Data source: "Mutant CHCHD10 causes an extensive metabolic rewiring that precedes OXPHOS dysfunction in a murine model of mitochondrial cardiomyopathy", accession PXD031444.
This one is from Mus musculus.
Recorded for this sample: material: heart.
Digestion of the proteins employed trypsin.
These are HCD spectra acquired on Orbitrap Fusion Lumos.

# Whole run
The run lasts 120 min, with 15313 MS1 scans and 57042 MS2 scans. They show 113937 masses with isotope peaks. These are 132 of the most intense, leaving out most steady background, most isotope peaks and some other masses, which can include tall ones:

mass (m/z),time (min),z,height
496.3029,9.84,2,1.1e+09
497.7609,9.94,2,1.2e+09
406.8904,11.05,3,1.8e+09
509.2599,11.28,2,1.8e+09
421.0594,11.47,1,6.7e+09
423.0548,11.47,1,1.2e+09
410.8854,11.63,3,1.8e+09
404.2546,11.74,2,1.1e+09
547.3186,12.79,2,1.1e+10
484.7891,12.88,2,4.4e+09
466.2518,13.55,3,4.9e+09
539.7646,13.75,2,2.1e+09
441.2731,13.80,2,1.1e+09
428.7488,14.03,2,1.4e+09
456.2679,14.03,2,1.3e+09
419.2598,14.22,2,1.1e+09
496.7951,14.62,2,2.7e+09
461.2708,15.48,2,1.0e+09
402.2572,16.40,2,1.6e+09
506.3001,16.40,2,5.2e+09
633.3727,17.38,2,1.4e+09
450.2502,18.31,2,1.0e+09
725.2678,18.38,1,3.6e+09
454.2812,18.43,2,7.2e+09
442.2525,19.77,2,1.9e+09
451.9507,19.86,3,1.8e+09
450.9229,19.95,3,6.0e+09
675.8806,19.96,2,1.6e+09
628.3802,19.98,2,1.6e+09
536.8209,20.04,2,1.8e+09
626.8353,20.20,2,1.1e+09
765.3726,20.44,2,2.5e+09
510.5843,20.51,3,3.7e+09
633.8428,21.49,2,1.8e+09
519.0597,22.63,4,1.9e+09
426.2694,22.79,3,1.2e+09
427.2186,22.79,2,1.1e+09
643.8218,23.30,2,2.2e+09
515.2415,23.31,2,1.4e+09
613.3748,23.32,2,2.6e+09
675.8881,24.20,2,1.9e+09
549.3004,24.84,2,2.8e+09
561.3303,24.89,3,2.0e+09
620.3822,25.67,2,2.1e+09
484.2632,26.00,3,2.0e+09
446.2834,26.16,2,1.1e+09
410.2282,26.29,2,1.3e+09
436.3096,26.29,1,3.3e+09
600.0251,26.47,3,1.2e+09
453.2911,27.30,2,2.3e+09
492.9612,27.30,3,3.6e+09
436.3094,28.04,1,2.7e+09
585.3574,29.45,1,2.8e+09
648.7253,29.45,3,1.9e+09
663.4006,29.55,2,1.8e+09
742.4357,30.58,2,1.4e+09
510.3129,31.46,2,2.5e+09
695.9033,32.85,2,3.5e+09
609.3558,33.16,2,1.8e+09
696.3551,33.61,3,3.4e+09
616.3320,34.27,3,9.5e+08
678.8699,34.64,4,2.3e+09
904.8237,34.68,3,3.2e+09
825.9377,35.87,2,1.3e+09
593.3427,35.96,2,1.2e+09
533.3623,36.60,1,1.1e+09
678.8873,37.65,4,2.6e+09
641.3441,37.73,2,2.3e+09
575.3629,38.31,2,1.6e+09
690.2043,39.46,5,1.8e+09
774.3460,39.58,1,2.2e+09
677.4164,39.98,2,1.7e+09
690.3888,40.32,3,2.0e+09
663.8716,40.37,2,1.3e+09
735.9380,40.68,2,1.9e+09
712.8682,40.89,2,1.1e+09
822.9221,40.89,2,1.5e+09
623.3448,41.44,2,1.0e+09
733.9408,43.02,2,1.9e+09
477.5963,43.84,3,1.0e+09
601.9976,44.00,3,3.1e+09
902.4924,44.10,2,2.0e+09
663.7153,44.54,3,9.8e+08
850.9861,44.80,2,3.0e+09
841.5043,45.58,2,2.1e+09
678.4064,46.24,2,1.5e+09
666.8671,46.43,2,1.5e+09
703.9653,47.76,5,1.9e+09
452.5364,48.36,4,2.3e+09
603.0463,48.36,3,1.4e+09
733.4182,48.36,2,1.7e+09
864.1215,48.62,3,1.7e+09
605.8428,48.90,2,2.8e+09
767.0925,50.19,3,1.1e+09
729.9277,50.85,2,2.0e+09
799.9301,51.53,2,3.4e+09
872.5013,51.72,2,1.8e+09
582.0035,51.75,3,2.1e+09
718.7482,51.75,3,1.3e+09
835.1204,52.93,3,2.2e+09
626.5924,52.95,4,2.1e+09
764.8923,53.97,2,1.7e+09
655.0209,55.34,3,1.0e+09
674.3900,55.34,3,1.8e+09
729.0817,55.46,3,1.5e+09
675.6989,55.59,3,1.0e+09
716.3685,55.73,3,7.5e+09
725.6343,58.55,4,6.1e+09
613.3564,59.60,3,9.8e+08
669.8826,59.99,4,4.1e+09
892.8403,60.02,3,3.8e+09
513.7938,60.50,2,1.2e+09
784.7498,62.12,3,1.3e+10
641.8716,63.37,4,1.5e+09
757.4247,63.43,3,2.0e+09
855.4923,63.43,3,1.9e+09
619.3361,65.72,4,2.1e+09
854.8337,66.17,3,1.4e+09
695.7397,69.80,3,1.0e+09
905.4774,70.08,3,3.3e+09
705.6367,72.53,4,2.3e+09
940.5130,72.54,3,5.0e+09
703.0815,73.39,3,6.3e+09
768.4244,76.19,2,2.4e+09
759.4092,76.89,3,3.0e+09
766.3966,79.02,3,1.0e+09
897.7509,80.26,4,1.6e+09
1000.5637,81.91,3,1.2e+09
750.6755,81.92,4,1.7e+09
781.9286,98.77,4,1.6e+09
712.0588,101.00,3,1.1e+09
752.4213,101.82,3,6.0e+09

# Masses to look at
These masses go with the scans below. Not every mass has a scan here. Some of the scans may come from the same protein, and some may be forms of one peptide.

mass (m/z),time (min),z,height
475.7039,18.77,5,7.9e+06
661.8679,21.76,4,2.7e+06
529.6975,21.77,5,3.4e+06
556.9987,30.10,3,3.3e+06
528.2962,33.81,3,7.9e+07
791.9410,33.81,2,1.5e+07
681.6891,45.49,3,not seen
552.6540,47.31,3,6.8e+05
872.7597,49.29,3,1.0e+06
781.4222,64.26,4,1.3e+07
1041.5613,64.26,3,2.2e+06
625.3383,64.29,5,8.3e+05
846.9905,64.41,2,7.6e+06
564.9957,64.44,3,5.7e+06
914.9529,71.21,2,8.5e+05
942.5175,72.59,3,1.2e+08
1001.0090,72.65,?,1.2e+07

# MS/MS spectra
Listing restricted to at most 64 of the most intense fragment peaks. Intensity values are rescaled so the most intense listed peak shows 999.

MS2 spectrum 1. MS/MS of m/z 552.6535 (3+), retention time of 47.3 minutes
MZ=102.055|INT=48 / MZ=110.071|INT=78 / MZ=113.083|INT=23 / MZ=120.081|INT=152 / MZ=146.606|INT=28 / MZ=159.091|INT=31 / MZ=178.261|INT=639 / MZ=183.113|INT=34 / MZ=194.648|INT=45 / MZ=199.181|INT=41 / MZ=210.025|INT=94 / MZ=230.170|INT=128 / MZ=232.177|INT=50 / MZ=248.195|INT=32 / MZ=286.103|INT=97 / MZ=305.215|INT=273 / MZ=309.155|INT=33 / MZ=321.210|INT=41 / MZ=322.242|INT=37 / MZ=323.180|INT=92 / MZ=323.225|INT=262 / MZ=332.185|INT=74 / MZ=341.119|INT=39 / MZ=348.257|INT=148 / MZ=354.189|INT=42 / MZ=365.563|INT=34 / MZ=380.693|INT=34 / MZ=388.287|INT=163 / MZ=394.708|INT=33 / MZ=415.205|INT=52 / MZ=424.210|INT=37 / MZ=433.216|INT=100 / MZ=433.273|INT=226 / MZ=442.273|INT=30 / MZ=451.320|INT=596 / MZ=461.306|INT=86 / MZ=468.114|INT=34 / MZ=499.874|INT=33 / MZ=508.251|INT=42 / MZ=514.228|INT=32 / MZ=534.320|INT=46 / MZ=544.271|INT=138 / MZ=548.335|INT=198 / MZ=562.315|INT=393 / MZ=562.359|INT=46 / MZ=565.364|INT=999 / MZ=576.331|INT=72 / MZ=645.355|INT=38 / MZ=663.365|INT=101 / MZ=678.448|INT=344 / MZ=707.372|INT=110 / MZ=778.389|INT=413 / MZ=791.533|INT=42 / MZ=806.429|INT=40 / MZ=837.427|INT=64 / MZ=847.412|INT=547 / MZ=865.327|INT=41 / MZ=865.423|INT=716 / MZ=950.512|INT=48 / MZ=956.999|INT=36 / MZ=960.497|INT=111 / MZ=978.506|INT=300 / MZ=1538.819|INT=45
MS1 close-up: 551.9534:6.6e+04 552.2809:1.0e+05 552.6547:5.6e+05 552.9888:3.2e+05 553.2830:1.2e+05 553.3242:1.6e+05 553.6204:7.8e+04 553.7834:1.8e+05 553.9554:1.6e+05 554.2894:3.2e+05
Fragment assignments: 451.320 = y1+ | 565.364 = y2+ | 678.448 = y3+ | 791.533 = y4+ | 433.273 = b1+ | 562.315 = b2+ | 663.365 = b3+ | 778.389 = b4+ | 865.423 = b5+ | 978.506 = b6+ | 548.335 = y2-NH3+ | 645.355 = b3-H2O+ | 847.412 = b5-H2O+ | 960.497 = b6-H2O+ | 534.320 = a2+ | 837.427 = a5+ | 950.512 = a6+ | 102.055 = E immonium | 305.215 = tag ion
What it could be: {"(tmtpro)-QETDSLLNK(tmtpro)": "99%"}
Protein: Spermine synthase (Sms, P97355)

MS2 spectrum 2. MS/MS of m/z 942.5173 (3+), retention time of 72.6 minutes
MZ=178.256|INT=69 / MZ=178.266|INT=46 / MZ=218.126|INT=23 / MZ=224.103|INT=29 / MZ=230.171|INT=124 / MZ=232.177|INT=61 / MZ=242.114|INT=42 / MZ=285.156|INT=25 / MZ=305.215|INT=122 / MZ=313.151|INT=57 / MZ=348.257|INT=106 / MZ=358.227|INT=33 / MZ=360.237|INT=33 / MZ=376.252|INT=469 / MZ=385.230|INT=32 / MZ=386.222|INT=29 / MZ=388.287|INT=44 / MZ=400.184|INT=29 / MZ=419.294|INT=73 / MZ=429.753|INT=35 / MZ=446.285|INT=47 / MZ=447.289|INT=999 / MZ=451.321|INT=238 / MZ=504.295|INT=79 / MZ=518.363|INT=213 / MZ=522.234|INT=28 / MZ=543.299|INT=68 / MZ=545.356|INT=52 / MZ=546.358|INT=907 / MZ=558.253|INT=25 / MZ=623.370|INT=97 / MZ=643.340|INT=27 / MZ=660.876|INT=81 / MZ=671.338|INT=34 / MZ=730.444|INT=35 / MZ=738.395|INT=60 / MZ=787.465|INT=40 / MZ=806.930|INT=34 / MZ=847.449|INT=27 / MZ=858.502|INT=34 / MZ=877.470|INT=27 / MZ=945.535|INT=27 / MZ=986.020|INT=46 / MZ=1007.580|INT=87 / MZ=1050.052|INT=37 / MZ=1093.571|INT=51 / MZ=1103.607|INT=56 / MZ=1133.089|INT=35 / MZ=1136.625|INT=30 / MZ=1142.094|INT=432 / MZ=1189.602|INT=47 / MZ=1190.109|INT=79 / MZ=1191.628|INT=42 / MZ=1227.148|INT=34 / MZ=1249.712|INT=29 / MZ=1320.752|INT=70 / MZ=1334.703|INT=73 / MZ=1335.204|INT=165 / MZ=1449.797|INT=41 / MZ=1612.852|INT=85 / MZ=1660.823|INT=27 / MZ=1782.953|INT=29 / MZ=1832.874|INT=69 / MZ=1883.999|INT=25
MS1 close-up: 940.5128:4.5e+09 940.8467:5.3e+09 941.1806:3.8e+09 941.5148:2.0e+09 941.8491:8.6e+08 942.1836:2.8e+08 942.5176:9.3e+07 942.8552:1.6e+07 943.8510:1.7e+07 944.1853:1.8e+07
Fragment assignments: none
What it could be: unassigned

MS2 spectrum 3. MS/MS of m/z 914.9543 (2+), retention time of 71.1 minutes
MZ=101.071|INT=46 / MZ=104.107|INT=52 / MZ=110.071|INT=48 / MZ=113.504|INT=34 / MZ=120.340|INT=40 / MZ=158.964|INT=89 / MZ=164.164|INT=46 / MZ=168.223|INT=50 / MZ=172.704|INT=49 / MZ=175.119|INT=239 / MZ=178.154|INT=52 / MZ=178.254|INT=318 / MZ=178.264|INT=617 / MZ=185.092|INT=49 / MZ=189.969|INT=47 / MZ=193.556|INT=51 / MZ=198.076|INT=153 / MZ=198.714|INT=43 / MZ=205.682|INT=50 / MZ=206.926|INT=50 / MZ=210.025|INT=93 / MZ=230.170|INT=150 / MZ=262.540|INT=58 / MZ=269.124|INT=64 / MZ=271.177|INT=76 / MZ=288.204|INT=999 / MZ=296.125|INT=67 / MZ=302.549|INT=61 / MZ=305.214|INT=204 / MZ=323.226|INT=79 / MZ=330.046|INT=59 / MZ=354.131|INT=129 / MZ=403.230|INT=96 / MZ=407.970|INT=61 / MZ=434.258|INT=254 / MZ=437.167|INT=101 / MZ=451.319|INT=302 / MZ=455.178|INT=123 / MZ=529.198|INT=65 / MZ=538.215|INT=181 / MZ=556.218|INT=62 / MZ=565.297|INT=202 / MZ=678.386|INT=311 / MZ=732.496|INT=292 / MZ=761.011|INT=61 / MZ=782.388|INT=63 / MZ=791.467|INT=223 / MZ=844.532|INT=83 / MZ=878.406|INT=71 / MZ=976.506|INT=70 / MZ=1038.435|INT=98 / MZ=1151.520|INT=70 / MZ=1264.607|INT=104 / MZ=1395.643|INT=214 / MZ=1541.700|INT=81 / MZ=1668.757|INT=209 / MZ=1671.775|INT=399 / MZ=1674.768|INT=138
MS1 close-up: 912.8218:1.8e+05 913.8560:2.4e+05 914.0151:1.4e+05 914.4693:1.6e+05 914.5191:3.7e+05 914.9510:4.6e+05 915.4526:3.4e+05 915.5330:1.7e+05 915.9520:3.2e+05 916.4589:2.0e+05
Fragment assignments: 175.119 = y1+ | 288.204 = y2+ | 403.230 = y3+ | 878.406 = y7+ | 1038.435 = y8+ | 1151.520 = y9+ | 1264.607 = y10+ | 1395.643 = y11+ | 434.258 = b1+ | 565.297 = b2+ | 678.386 = b3+ | 791.467 = b4+ | 1541.700 = b10+ | 271.177 = y2-NH3+ | 305.214 = tag ion
What it could be: {"(tmtpro)-EMLIC(cam)TNMEDLR": "99%"}
Protein: Septin-10 (Septin10, Q8C650)

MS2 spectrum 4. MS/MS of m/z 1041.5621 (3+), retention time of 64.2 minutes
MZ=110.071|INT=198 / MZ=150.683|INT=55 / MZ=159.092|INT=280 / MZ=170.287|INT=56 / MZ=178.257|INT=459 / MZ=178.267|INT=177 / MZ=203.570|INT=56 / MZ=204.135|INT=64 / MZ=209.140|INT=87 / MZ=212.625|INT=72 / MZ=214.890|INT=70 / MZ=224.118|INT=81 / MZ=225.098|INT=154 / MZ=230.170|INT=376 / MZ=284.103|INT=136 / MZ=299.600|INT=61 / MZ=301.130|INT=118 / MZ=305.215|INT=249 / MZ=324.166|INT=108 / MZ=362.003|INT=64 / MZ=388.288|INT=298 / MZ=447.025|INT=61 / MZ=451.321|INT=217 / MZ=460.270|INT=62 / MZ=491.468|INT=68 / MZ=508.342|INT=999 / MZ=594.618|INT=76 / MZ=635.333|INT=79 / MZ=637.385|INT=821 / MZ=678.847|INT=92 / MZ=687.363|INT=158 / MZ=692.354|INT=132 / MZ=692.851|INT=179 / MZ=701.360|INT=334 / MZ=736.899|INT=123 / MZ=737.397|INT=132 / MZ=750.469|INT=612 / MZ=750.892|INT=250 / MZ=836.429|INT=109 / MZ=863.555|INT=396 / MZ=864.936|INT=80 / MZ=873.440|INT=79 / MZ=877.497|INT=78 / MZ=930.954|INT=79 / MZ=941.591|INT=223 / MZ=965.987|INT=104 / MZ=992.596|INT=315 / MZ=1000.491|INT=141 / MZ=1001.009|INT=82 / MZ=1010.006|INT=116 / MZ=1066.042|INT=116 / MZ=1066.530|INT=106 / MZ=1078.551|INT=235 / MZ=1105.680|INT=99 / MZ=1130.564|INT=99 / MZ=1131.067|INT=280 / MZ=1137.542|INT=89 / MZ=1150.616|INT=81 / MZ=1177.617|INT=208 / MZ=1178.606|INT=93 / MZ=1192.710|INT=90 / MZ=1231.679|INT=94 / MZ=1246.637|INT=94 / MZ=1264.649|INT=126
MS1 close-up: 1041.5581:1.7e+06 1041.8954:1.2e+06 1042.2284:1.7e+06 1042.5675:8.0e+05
Fragment assignments: 451.321 = y1+ | 508.342 = y2+ | 637.385 = y3+ | 750.469 = y4+ | 863.555 = y5+ | 992.596 = y6+ | 1105.680 = y7+ | 1192.710 = y8+ | 301.130 = b2+ | 1078.551 = b6+ | 1177.617 = b7+ | 1264.649 = b8+ | 701.360 = b9++ | 750.892 = b10++ | 873.440 = b13++ | 965.987 = b16++ | 1066.042 = b18++ | 1130.564 = b19++ | 284.103 = b2-NH3+ | 1246.637 = b8-H2O+ | 692.354 = b9-H2O++ | 692.851 = b9-NH3++ | 864.936 = b13-NH3++ | 1000.491 = b17-H2O++ | 225.098 = internal-SH | 324.166 = internal-VSH | 110.071 = H immonium | 159.092 = W immonium | 305.215 = tag ion
What it could be: {"WNTEDK(tmtpro)VSHVSTGGGASLELLEGK(tmtpro)": "99%"}
Protein: Phosphoglycerate kinase 1 (Pgk1, P09411)

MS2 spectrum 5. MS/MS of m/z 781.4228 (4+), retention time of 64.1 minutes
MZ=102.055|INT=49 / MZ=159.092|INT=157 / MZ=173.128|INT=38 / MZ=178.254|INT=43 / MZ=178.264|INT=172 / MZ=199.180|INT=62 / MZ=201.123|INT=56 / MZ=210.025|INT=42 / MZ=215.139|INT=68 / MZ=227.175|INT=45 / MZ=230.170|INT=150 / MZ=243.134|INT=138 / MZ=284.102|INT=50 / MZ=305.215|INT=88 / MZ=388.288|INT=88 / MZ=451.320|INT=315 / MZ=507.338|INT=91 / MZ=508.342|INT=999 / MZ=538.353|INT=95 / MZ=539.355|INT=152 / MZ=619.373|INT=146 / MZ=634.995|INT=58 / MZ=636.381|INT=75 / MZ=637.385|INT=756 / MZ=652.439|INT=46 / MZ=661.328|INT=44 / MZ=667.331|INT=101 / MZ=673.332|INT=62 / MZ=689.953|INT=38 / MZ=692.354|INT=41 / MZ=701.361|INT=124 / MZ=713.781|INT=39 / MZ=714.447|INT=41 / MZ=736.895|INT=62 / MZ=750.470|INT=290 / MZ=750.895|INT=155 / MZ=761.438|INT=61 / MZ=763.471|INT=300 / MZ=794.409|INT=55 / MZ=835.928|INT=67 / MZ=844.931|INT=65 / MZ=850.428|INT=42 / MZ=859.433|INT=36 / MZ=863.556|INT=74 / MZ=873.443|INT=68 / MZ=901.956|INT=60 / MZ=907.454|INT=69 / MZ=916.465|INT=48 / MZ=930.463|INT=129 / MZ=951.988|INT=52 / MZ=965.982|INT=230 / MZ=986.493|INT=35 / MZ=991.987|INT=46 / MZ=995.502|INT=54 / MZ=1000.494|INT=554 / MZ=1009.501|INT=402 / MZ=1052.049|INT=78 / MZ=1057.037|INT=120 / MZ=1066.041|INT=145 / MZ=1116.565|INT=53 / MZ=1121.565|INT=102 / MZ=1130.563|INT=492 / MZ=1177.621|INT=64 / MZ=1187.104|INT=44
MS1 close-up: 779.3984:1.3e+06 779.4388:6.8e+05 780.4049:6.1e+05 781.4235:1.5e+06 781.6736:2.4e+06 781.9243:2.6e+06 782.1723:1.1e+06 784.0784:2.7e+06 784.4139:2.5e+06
The same neutral mass as scan 4, in a different charge state and at about the same time. Recurring here: that scan's b16++, b18++, b19++, y1+, y2+, y3+, y4+ and y5+.
Fragment assignments: 451.320 = y1+ | 508.342 = y2+ | 637.385 = y3+ | 750.470 = y4+ | 863.556 = y5+ | 1177.621 = b7+ | 701.361 = b9++ | 750.895 = b10++ | 794.409 = b11++ | 844.931 = b12++ | 873.443 = b13++ | 901.956 = b14++ | 930.463 = b15++ | 965.982 = b16++ | 1009.501 = b17++ | 673.332 = b17+++ | 1066.041 = b18++ | 1130.563 = b19++ | 1187.104 = b20++ | 619.373 = y3-H2O+ | 284.102 = b2-NH3+ | 692.354 = b9-H2O++ | 835.928 = b12-H2O++ | 1000.494 = b17-H2O++ | 1057.037 = b18-H2O++ | 1121.565 = b19-H2O++ | 173.128 = internal-SL-CO | 199.180 = internal-LL-CO | 201.123 = internal-SL | 215.139 = internal-LE-CO | 227.175 = internal-LL | 243.134 = internal-LE | 102.055 = E immonium | 159.092 = W immonium | 305.215 = tag ion
What it could be: {"WNTEDK(tmtpro)VSHVSTGGGASLELLEGK(tmtpro)": "99%"}
Protein: Phosphoglycerate kinase 1 (Pgk1, P09411)

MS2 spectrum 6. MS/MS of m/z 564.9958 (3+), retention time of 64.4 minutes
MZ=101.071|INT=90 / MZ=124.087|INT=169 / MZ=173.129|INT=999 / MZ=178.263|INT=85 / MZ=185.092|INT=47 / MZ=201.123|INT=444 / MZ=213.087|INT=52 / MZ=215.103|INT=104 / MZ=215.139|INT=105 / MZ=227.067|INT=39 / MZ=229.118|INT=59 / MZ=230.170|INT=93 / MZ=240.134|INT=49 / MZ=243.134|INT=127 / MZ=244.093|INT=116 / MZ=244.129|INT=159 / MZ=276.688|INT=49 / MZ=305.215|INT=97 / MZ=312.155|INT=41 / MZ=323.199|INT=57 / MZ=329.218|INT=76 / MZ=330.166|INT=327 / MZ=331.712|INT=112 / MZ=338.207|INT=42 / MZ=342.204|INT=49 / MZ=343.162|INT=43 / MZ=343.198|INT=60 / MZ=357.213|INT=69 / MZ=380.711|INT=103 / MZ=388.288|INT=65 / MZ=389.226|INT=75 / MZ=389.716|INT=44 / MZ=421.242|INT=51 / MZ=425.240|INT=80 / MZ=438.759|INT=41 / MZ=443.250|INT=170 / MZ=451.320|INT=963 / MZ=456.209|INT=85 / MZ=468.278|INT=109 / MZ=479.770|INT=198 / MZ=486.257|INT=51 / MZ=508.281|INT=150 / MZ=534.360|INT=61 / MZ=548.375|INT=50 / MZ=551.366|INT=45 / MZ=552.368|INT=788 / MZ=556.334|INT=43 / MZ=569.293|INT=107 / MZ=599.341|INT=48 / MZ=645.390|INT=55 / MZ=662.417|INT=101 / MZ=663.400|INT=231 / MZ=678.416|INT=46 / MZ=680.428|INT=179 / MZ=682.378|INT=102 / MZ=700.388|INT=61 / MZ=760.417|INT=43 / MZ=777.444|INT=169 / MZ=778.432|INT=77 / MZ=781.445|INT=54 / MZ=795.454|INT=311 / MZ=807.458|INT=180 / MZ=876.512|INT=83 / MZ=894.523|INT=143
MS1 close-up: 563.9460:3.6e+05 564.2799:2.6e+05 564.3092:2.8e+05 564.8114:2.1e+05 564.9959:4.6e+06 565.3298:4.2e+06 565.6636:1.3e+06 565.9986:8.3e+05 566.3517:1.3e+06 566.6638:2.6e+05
Fragment assignments: 451.320 = y1+ | 552.368 = y2+ | 276.688 = y2++ | 680.428 = y3+ | 795.454 = y4+ | 894.523 = y5+ | 201.123 = b2+ | 330.166 = b3+ | 443.250 = b4+ | 556.334 = b5+ | 700.388 = b7+ | 534.360 = y2-H2O+ | 662.417 = y3-H2O+ | 663.400 = y3-NH3+ | 331.712 = y3-H2O++ | 777.444 = y4-H2O+ | 778.432 = y4-NH3+ | 389.226 = y4-H2O++ | 389.716 = y4-NH3++ | 876.512 = y5-H2O+ | 438.759 = y5-H2O++ | 312.155 = b3-H2O+ | 425.240 = b4-H2O+ | 682.378 = b7-H2O+ | 781.445 = b8-H2O+ | 173.129 = a2+ | 215.103 = internal-VD | 215.139 = internal-EL-CO | 229.118 = internal-VE | 243.134 = internal-EL | 244.093 = internal-DQ | 244.129 = internal-SGV | 342.204 = internal-VEL | 343.162 = internal-VDQ | 343.198 = internal-SGVV | 357.213 = internal-LSGV | 101.071 = Q immonium | 305.215 = tag ion
What it could be: {"TVELLSGVVDQTK(tmtpro)": "99%"}
Protein: Electrogenic aspartate/glutamate antiporter SLC25A13, mitochondrial (Slc25a13, Q9QXX4)

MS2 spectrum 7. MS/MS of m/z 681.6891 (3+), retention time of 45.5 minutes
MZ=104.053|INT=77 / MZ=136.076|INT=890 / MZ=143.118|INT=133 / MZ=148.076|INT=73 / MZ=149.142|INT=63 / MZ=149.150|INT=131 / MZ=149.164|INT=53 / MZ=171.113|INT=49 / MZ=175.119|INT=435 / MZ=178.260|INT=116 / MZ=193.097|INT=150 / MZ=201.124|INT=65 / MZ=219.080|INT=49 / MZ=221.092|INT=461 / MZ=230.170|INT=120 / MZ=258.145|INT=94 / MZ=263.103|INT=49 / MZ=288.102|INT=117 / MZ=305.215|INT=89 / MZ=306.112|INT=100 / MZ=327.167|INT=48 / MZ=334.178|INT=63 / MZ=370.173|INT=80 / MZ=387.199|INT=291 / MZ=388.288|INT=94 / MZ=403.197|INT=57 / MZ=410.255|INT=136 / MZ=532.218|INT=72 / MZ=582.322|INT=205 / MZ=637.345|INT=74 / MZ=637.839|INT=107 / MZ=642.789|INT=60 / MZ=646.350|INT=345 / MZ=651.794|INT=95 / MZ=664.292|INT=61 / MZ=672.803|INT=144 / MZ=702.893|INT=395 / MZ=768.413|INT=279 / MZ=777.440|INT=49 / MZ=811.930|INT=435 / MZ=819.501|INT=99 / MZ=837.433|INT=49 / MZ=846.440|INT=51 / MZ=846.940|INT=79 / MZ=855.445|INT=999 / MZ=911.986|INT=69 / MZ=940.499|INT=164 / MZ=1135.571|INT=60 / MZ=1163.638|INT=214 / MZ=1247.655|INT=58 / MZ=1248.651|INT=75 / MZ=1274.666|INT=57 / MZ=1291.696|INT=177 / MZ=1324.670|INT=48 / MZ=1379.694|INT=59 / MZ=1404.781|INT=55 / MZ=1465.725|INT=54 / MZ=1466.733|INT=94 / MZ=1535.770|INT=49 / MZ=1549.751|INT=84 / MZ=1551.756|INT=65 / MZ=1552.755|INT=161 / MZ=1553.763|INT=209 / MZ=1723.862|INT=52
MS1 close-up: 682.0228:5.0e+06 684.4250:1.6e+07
Fragment assignments: 175.119 = y1+ | 387.199 = y3+ | 819.501 = y4+ | 410.255 = y4++ | 1163.638 = y7+ | 582.322 = y7++ | 1291.696 = y8+ | 646.350 = y8++ | 1404.781 = y9+ | 702.893 = y9++ | 768.413 = y10++ | 811.930 = y11++ | 855.445 = y12++ | 911.986 = y13++ | 940.499 = y14++ | 221.092 = b2+ | 334.178 = b3+ | 370.173 = y3-NH3+ | 1274.666 = y8-NH3+ | 637.345 = y8-H2O++ | 637.839 = y8-NH3++ | 846.440 = y12-H2O++ | 846.940 = y12-NH3++ | 403.197 = b4-H2O+ | 193.097 = a2+ | 143.118 = internal-GI-CO | 171.113 = internal-GI | 201.124 = internal-IS | 219.080 = internal-SM | 258.145 = internal-GIS | 288.102 = internal-SSM-H2O | 306.112 = internal-SSM | 777.440 = internal-SQEK(tmtpro) | 104.053 = M immonium | 136.076 = Y immonium | 305.215 = tag ion
What it could be: {"YGISSMIQSQEK(tmtpro)PDR": "99%"}
Protein: Aspartate--tRNA ligase, cytoplasmic (Dars1, Q922B2)

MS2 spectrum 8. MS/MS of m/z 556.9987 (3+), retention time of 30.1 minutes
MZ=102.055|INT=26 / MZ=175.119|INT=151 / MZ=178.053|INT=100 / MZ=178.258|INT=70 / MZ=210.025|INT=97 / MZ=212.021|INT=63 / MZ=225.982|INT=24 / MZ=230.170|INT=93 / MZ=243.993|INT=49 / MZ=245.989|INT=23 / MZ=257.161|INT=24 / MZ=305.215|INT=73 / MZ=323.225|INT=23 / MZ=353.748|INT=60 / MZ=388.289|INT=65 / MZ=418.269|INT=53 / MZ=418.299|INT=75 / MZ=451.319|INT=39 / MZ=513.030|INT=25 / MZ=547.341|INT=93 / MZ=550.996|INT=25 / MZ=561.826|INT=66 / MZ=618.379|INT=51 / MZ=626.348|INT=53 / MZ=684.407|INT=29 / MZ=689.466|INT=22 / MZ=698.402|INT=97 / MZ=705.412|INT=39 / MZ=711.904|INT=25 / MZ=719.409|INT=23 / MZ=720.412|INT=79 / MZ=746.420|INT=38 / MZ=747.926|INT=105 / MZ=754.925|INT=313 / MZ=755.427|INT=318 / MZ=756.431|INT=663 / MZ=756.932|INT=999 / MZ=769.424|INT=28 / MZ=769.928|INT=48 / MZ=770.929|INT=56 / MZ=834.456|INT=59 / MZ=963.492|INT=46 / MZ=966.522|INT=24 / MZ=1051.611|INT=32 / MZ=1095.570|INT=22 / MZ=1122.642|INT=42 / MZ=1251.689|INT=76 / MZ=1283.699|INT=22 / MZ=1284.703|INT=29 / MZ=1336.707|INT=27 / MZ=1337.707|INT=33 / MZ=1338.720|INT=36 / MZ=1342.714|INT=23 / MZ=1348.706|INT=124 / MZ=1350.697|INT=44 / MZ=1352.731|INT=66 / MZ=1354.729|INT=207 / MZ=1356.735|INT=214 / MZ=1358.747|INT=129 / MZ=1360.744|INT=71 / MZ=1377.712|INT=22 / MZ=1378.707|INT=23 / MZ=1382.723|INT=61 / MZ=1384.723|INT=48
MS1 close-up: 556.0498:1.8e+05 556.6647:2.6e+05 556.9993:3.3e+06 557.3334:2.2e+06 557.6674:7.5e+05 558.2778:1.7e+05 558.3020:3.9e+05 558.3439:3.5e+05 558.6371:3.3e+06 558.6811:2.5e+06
Fragment assignments: 175.119 = y1+ | 353.748 = y3++ | 418.269 = y4++ | 1051.611 = y6+ | 1122.642 = y7+ | 561.826 = y7++ | 1251.689 = y8+ | 626.348 = y8++ | 418.299 = b1+ | 547.341 = b2+ | 618.379 = b3+ | 705.412 = b4+ | 834.456 = b5+ | 963.492 = b6+ | 698.402 = b7++ | 257.161 = y2-NH3+ | 689.466 = y3-NH3+ | 550.996 = precursor-H2O+++ | 102.055 = E immonium | 305.215 = tag ion
What it could be: {"(tmtpro)-LEASEEK(tmtpro)VR": "99%"}
Protein: Histidine--tRNA ligase, cytoplasmic (Hars1, Q61035)

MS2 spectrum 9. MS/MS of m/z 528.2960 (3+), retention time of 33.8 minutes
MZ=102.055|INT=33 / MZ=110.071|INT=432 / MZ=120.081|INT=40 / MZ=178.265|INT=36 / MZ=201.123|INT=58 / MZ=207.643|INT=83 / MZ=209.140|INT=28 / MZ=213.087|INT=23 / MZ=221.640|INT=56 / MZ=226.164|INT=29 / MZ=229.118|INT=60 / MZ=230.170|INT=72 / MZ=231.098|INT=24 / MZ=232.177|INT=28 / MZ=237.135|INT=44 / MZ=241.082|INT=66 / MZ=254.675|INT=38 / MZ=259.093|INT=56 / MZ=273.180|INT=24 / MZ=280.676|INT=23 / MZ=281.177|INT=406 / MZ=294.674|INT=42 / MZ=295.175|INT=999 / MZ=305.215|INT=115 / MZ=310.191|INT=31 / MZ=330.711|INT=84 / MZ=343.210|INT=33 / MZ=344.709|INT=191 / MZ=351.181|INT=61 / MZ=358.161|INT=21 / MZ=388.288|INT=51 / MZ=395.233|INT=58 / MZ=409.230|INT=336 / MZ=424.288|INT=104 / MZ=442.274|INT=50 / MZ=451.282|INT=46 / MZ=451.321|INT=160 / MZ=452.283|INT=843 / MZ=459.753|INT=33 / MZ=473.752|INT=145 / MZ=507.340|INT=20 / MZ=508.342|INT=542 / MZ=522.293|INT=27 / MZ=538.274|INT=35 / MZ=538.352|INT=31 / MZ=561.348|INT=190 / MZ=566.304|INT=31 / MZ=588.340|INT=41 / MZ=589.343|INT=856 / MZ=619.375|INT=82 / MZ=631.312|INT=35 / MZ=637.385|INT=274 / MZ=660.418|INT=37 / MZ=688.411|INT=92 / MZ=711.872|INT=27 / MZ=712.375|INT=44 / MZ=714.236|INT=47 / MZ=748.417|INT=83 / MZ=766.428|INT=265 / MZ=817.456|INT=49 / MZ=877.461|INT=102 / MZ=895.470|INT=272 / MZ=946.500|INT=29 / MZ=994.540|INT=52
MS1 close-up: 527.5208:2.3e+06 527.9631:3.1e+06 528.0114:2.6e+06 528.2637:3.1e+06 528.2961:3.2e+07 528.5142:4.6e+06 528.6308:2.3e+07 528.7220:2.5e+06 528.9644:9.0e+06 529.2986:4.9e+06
Fragment assignments: 451.321 = y1+ | 226.164 = y1++ | 508.342 = y2+ | 254.675 = y2++ | 637.385 = y3+ | 766.428 = y4+ | 895.470 = y5+ | 994.540 = y6+ | 566.304 = y7++ | 452.283 = b1+ | 589.343 = b2+ | 295.175 = b2++ | 688.411 = b3+ | 344.709 = b3++ | 817.456 = b4+ | 409.230 = b4++ | 946.500 = b5+ | 473.752 = b5++ | 538.274 = b6++ | 619.375 = y3-H2O+ | 310.191 = y3-H2O++ | 748.417 = y4-H2O+ | 877.461 = y5-H2O+ | 424.288 = a1+ | 561.348 = a2+ | 660.418 = a3+ | 522.293 = precursor-H2O+++ | 201.123 = internal-VE-CO | 209.140 = internal-HV-CO | 229.118 = internal-VE | 231.098 = internal-EE-CO | 237.135 = internal-HV | 241.082 = internal-EE-H2O | 259.093 = internal-EE | 358.161 = internal-VEE | 102.055 = E immonium | 110.071 = H immonium | 120.081 = F immonium | 305.215 = tag ion
What it could be: {"(tmtpro)-FHVEEEGK(tmtpro)": "99%"}
Protein: Phosphoglycerate kinase 1 (Pgk1, P09411) (or a close relative)

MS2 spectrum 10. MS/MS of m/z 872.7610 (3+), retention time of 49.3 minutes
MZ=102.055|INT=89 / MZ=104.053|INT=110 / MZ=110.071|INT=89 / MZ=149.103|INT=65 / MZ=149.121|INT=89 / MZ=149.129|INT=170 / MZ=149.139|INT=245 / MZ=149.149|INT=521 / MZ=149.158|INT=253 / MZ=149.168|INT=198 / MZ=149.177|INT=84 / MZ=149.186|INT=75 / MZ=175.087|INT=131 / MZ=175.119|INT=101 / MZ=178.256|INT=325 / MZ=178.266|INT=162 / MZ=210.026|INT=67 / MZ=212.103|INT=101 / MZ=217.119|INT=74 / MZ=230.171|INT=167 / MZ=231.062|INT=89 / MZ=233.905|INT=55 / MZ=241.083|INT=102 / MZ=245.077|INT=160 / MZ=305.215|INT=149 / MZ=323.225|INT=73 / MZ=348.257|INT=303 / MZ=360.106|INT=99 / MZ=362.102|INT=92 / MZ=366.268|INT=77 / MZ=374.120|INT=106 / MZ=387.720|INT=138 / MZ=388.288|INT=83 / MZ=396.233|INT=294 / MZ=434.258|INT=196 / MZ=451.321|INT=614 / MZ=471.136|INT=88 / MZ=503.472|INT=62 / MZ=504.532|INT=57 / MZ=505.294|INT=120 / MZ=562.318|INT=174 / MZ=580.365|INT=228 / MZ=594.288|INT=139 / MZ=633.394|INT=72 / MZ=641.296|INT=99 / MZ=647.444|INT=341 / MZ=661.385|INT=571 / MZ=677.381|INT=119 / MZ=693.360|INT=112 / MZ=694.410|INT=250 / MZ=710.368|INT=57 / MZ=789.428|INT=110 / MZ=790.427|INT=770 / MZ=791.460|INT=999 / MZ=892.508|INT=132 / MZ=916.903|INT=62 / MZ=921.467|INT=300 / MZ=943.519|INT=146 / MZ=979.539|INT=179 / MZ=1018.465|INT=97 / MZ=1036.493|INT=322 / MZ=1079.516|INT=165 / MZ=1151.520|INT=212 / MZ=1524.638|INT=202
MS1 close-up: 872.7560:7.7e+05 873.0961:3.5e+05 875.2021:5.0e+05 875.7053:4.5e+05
Fragment assignments: 451.321 = y1+ | 580.365 = y2+ | 694.410 = y3+ | 791.460 = y4+ | 396.233 = y4++ | 892.508 = y5+ | 979.539 = y6+ | 434.258 = b1+ | 505.294 = b2+ | 562.318 = b3+ | 661.385 = b4+ | 790.427 = b5+ | 921.467 = b6+ | 1036.493 = b7+ | 1151.520 = b8+ | 1524.638 = b11+ | 677.381 = y3-NH3+ | 387.720 = y4-NH3++ | 633.394 = a4+ | 212.103 = internal-PN | 231.062 = internal-DD | 245.077 = internal-DE | 360.106 = internal-DDE | 362.102 = internal-MDD | 374.120 = internal-DEE | 102.055 = E immonium | 104.053 = M immonium | 305.215 = tag ion
What it could be: {"(tmtpro)-EAGVEMDDEEDLSTPNEK(tmtpro)": "90%"}
Protein: Aspartate--tRNA ligase, cytoplasmic (Dars1, Q922B2)

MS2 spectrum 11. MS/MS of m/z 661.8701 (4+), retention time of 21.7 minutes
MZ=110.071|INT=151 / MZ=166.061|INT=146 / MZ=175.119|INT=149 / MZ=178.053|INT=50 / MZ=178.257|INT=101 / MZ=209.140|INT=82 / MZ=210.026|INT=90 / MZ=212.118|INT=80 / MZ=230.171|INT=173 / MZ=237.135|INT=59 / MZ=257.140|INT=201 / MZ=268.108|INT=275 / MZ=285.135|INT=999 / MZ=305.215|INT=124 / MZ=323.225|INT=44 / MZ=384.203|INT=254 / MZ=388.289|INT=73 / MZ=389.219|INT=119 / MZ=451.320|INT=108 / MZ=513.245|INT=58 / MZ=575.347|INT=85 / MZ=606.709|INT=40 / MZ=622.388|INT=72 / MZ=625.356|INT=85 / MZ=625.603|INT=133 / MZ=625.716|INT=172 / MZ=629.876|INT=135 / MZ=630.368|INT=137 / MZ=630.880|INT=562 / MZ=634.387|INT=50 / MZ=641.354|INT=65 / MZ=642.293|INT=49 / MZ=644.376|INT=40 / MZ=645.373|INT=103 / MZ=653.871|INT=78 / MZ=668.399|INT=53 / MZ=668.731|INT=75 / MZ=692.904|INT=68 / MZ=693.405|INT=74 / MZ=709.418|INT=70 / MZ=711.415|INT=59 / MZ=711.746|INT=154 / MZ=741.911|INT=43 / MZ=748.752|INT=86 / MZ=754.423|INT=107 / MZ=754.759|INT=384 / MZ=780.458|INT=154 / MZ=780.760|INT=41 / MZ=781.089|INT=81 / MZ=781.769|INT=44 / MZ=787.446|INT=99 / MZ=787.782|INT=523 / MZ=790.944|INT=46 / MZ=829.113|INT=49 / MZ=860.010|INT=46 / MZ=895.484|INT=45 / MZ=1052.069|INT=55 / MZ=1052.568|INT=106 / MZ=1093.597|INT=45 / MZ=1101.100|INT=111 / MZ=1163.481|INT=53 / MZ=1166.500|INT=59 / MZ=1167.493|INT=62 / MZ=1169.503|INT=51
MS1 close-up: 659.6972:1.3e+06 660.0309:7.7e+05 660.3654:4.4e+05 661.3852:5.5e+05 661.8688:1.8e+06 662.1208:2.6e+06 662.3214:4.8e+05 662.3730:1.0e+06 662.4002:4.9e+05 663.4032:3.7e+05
Fragment assignments: 451.320 = y1+ | 622.388 = y3+ | 709.418 = y4+ | 780.458 = y5+ | 895.484 = y6+ | 692.904 = y8++ | 668.399 = y11+++ | 711.415 = y12+++ | 754.423 = y13+++ | 787.446 = y14+++ | 285.135 = b2+ | 384.203 = b3+ | 513.245 = b4+ | 642.293 = b5+ | 257.140 = a2+ | 110.071 = H immonium | 305.215 = tag ion | 668.731 = y11+++ iso1 | 693.405 = y8++ iso1
What it could be: {"FHVEEEGK(tmtpro)GK(tmtpro)DASGNK(tmtpro)": "99%"}
Protein: Phosphoglycerate kinase 1 (Pgk1, P09411)

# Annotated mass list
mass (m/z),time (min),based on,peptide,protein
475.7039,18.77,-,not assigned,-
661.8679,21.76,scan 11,FHVEEEGK(tmtpro)GK(tmtpro)DASGNK(tmtpro),Pgk1
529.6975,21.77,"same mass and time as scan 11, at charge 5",FHVEEEGK(tmtpro)GK(tmtpro)DASGNK(tmtpro),Pgk1
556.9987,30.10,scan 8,(tmtpro)-LEASEEK(tmtpro)VR,Hars1
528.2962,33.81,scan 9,(tmtpro)-FHVEEEGK(tmtpro),Pgk1 (or a close relative)
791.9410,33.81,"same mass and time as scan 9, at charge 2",(tmtpro)-FHVEEEGK(tmtpro),Pgk1 (or a close relative)
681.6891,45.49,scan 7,YGISSMIQSQEK(tmtpro)PDR,Dars1
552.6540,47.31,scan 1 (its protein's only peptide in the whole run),(tmtpro)-QETDSLLNK(tmtpro),Sms (rests on one peptide)
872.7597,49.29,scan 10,(tmtpro)-EAGVEMDDEEDLSTPNEK(tmtpro),Dars1
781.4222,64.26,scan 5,WNTEDK(tmtpro)VSHVSTGGGASLELLEGK(tmtpro),Pgk1
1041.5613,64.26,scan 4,WNTEDK(tmtpro)VSHVSTGGGASLELLEGK(tmtpro),Pgk1
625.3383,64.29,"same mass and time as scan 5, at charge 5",WNTEDK(tmtpro)VSHVSTGGGASLELLEGK(tmtpro),Pgk1
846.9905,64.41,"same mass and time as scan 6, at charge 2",TVELLSGVVDQTK(tmtpro),Slc25a13
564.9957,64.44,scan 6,TVELLSGVVDQTK(tmtpro),Slc25a13
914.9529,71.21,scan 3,(tmtpro)-EMLIC(cam)TNMEDLR,Septin10
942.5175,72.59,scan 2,not assigned,-
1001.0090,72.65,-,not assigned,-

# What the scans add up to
- Scans 4, 5, 9 and 11: 3 peptides of Phosphoglycerate kinase 1 (Pgk1, P09411). These scans cover residues 124-139 and 383-406 of its 417 residues. 1 of the peptides could also come from a close relative.
- Scans 7 and 10: 2 peptides of Aspartate--tRNA ligase, cytoplasmic (Dars1, Q922B2). These scans cover residues 29-43 and 357-374 of its 501 residues.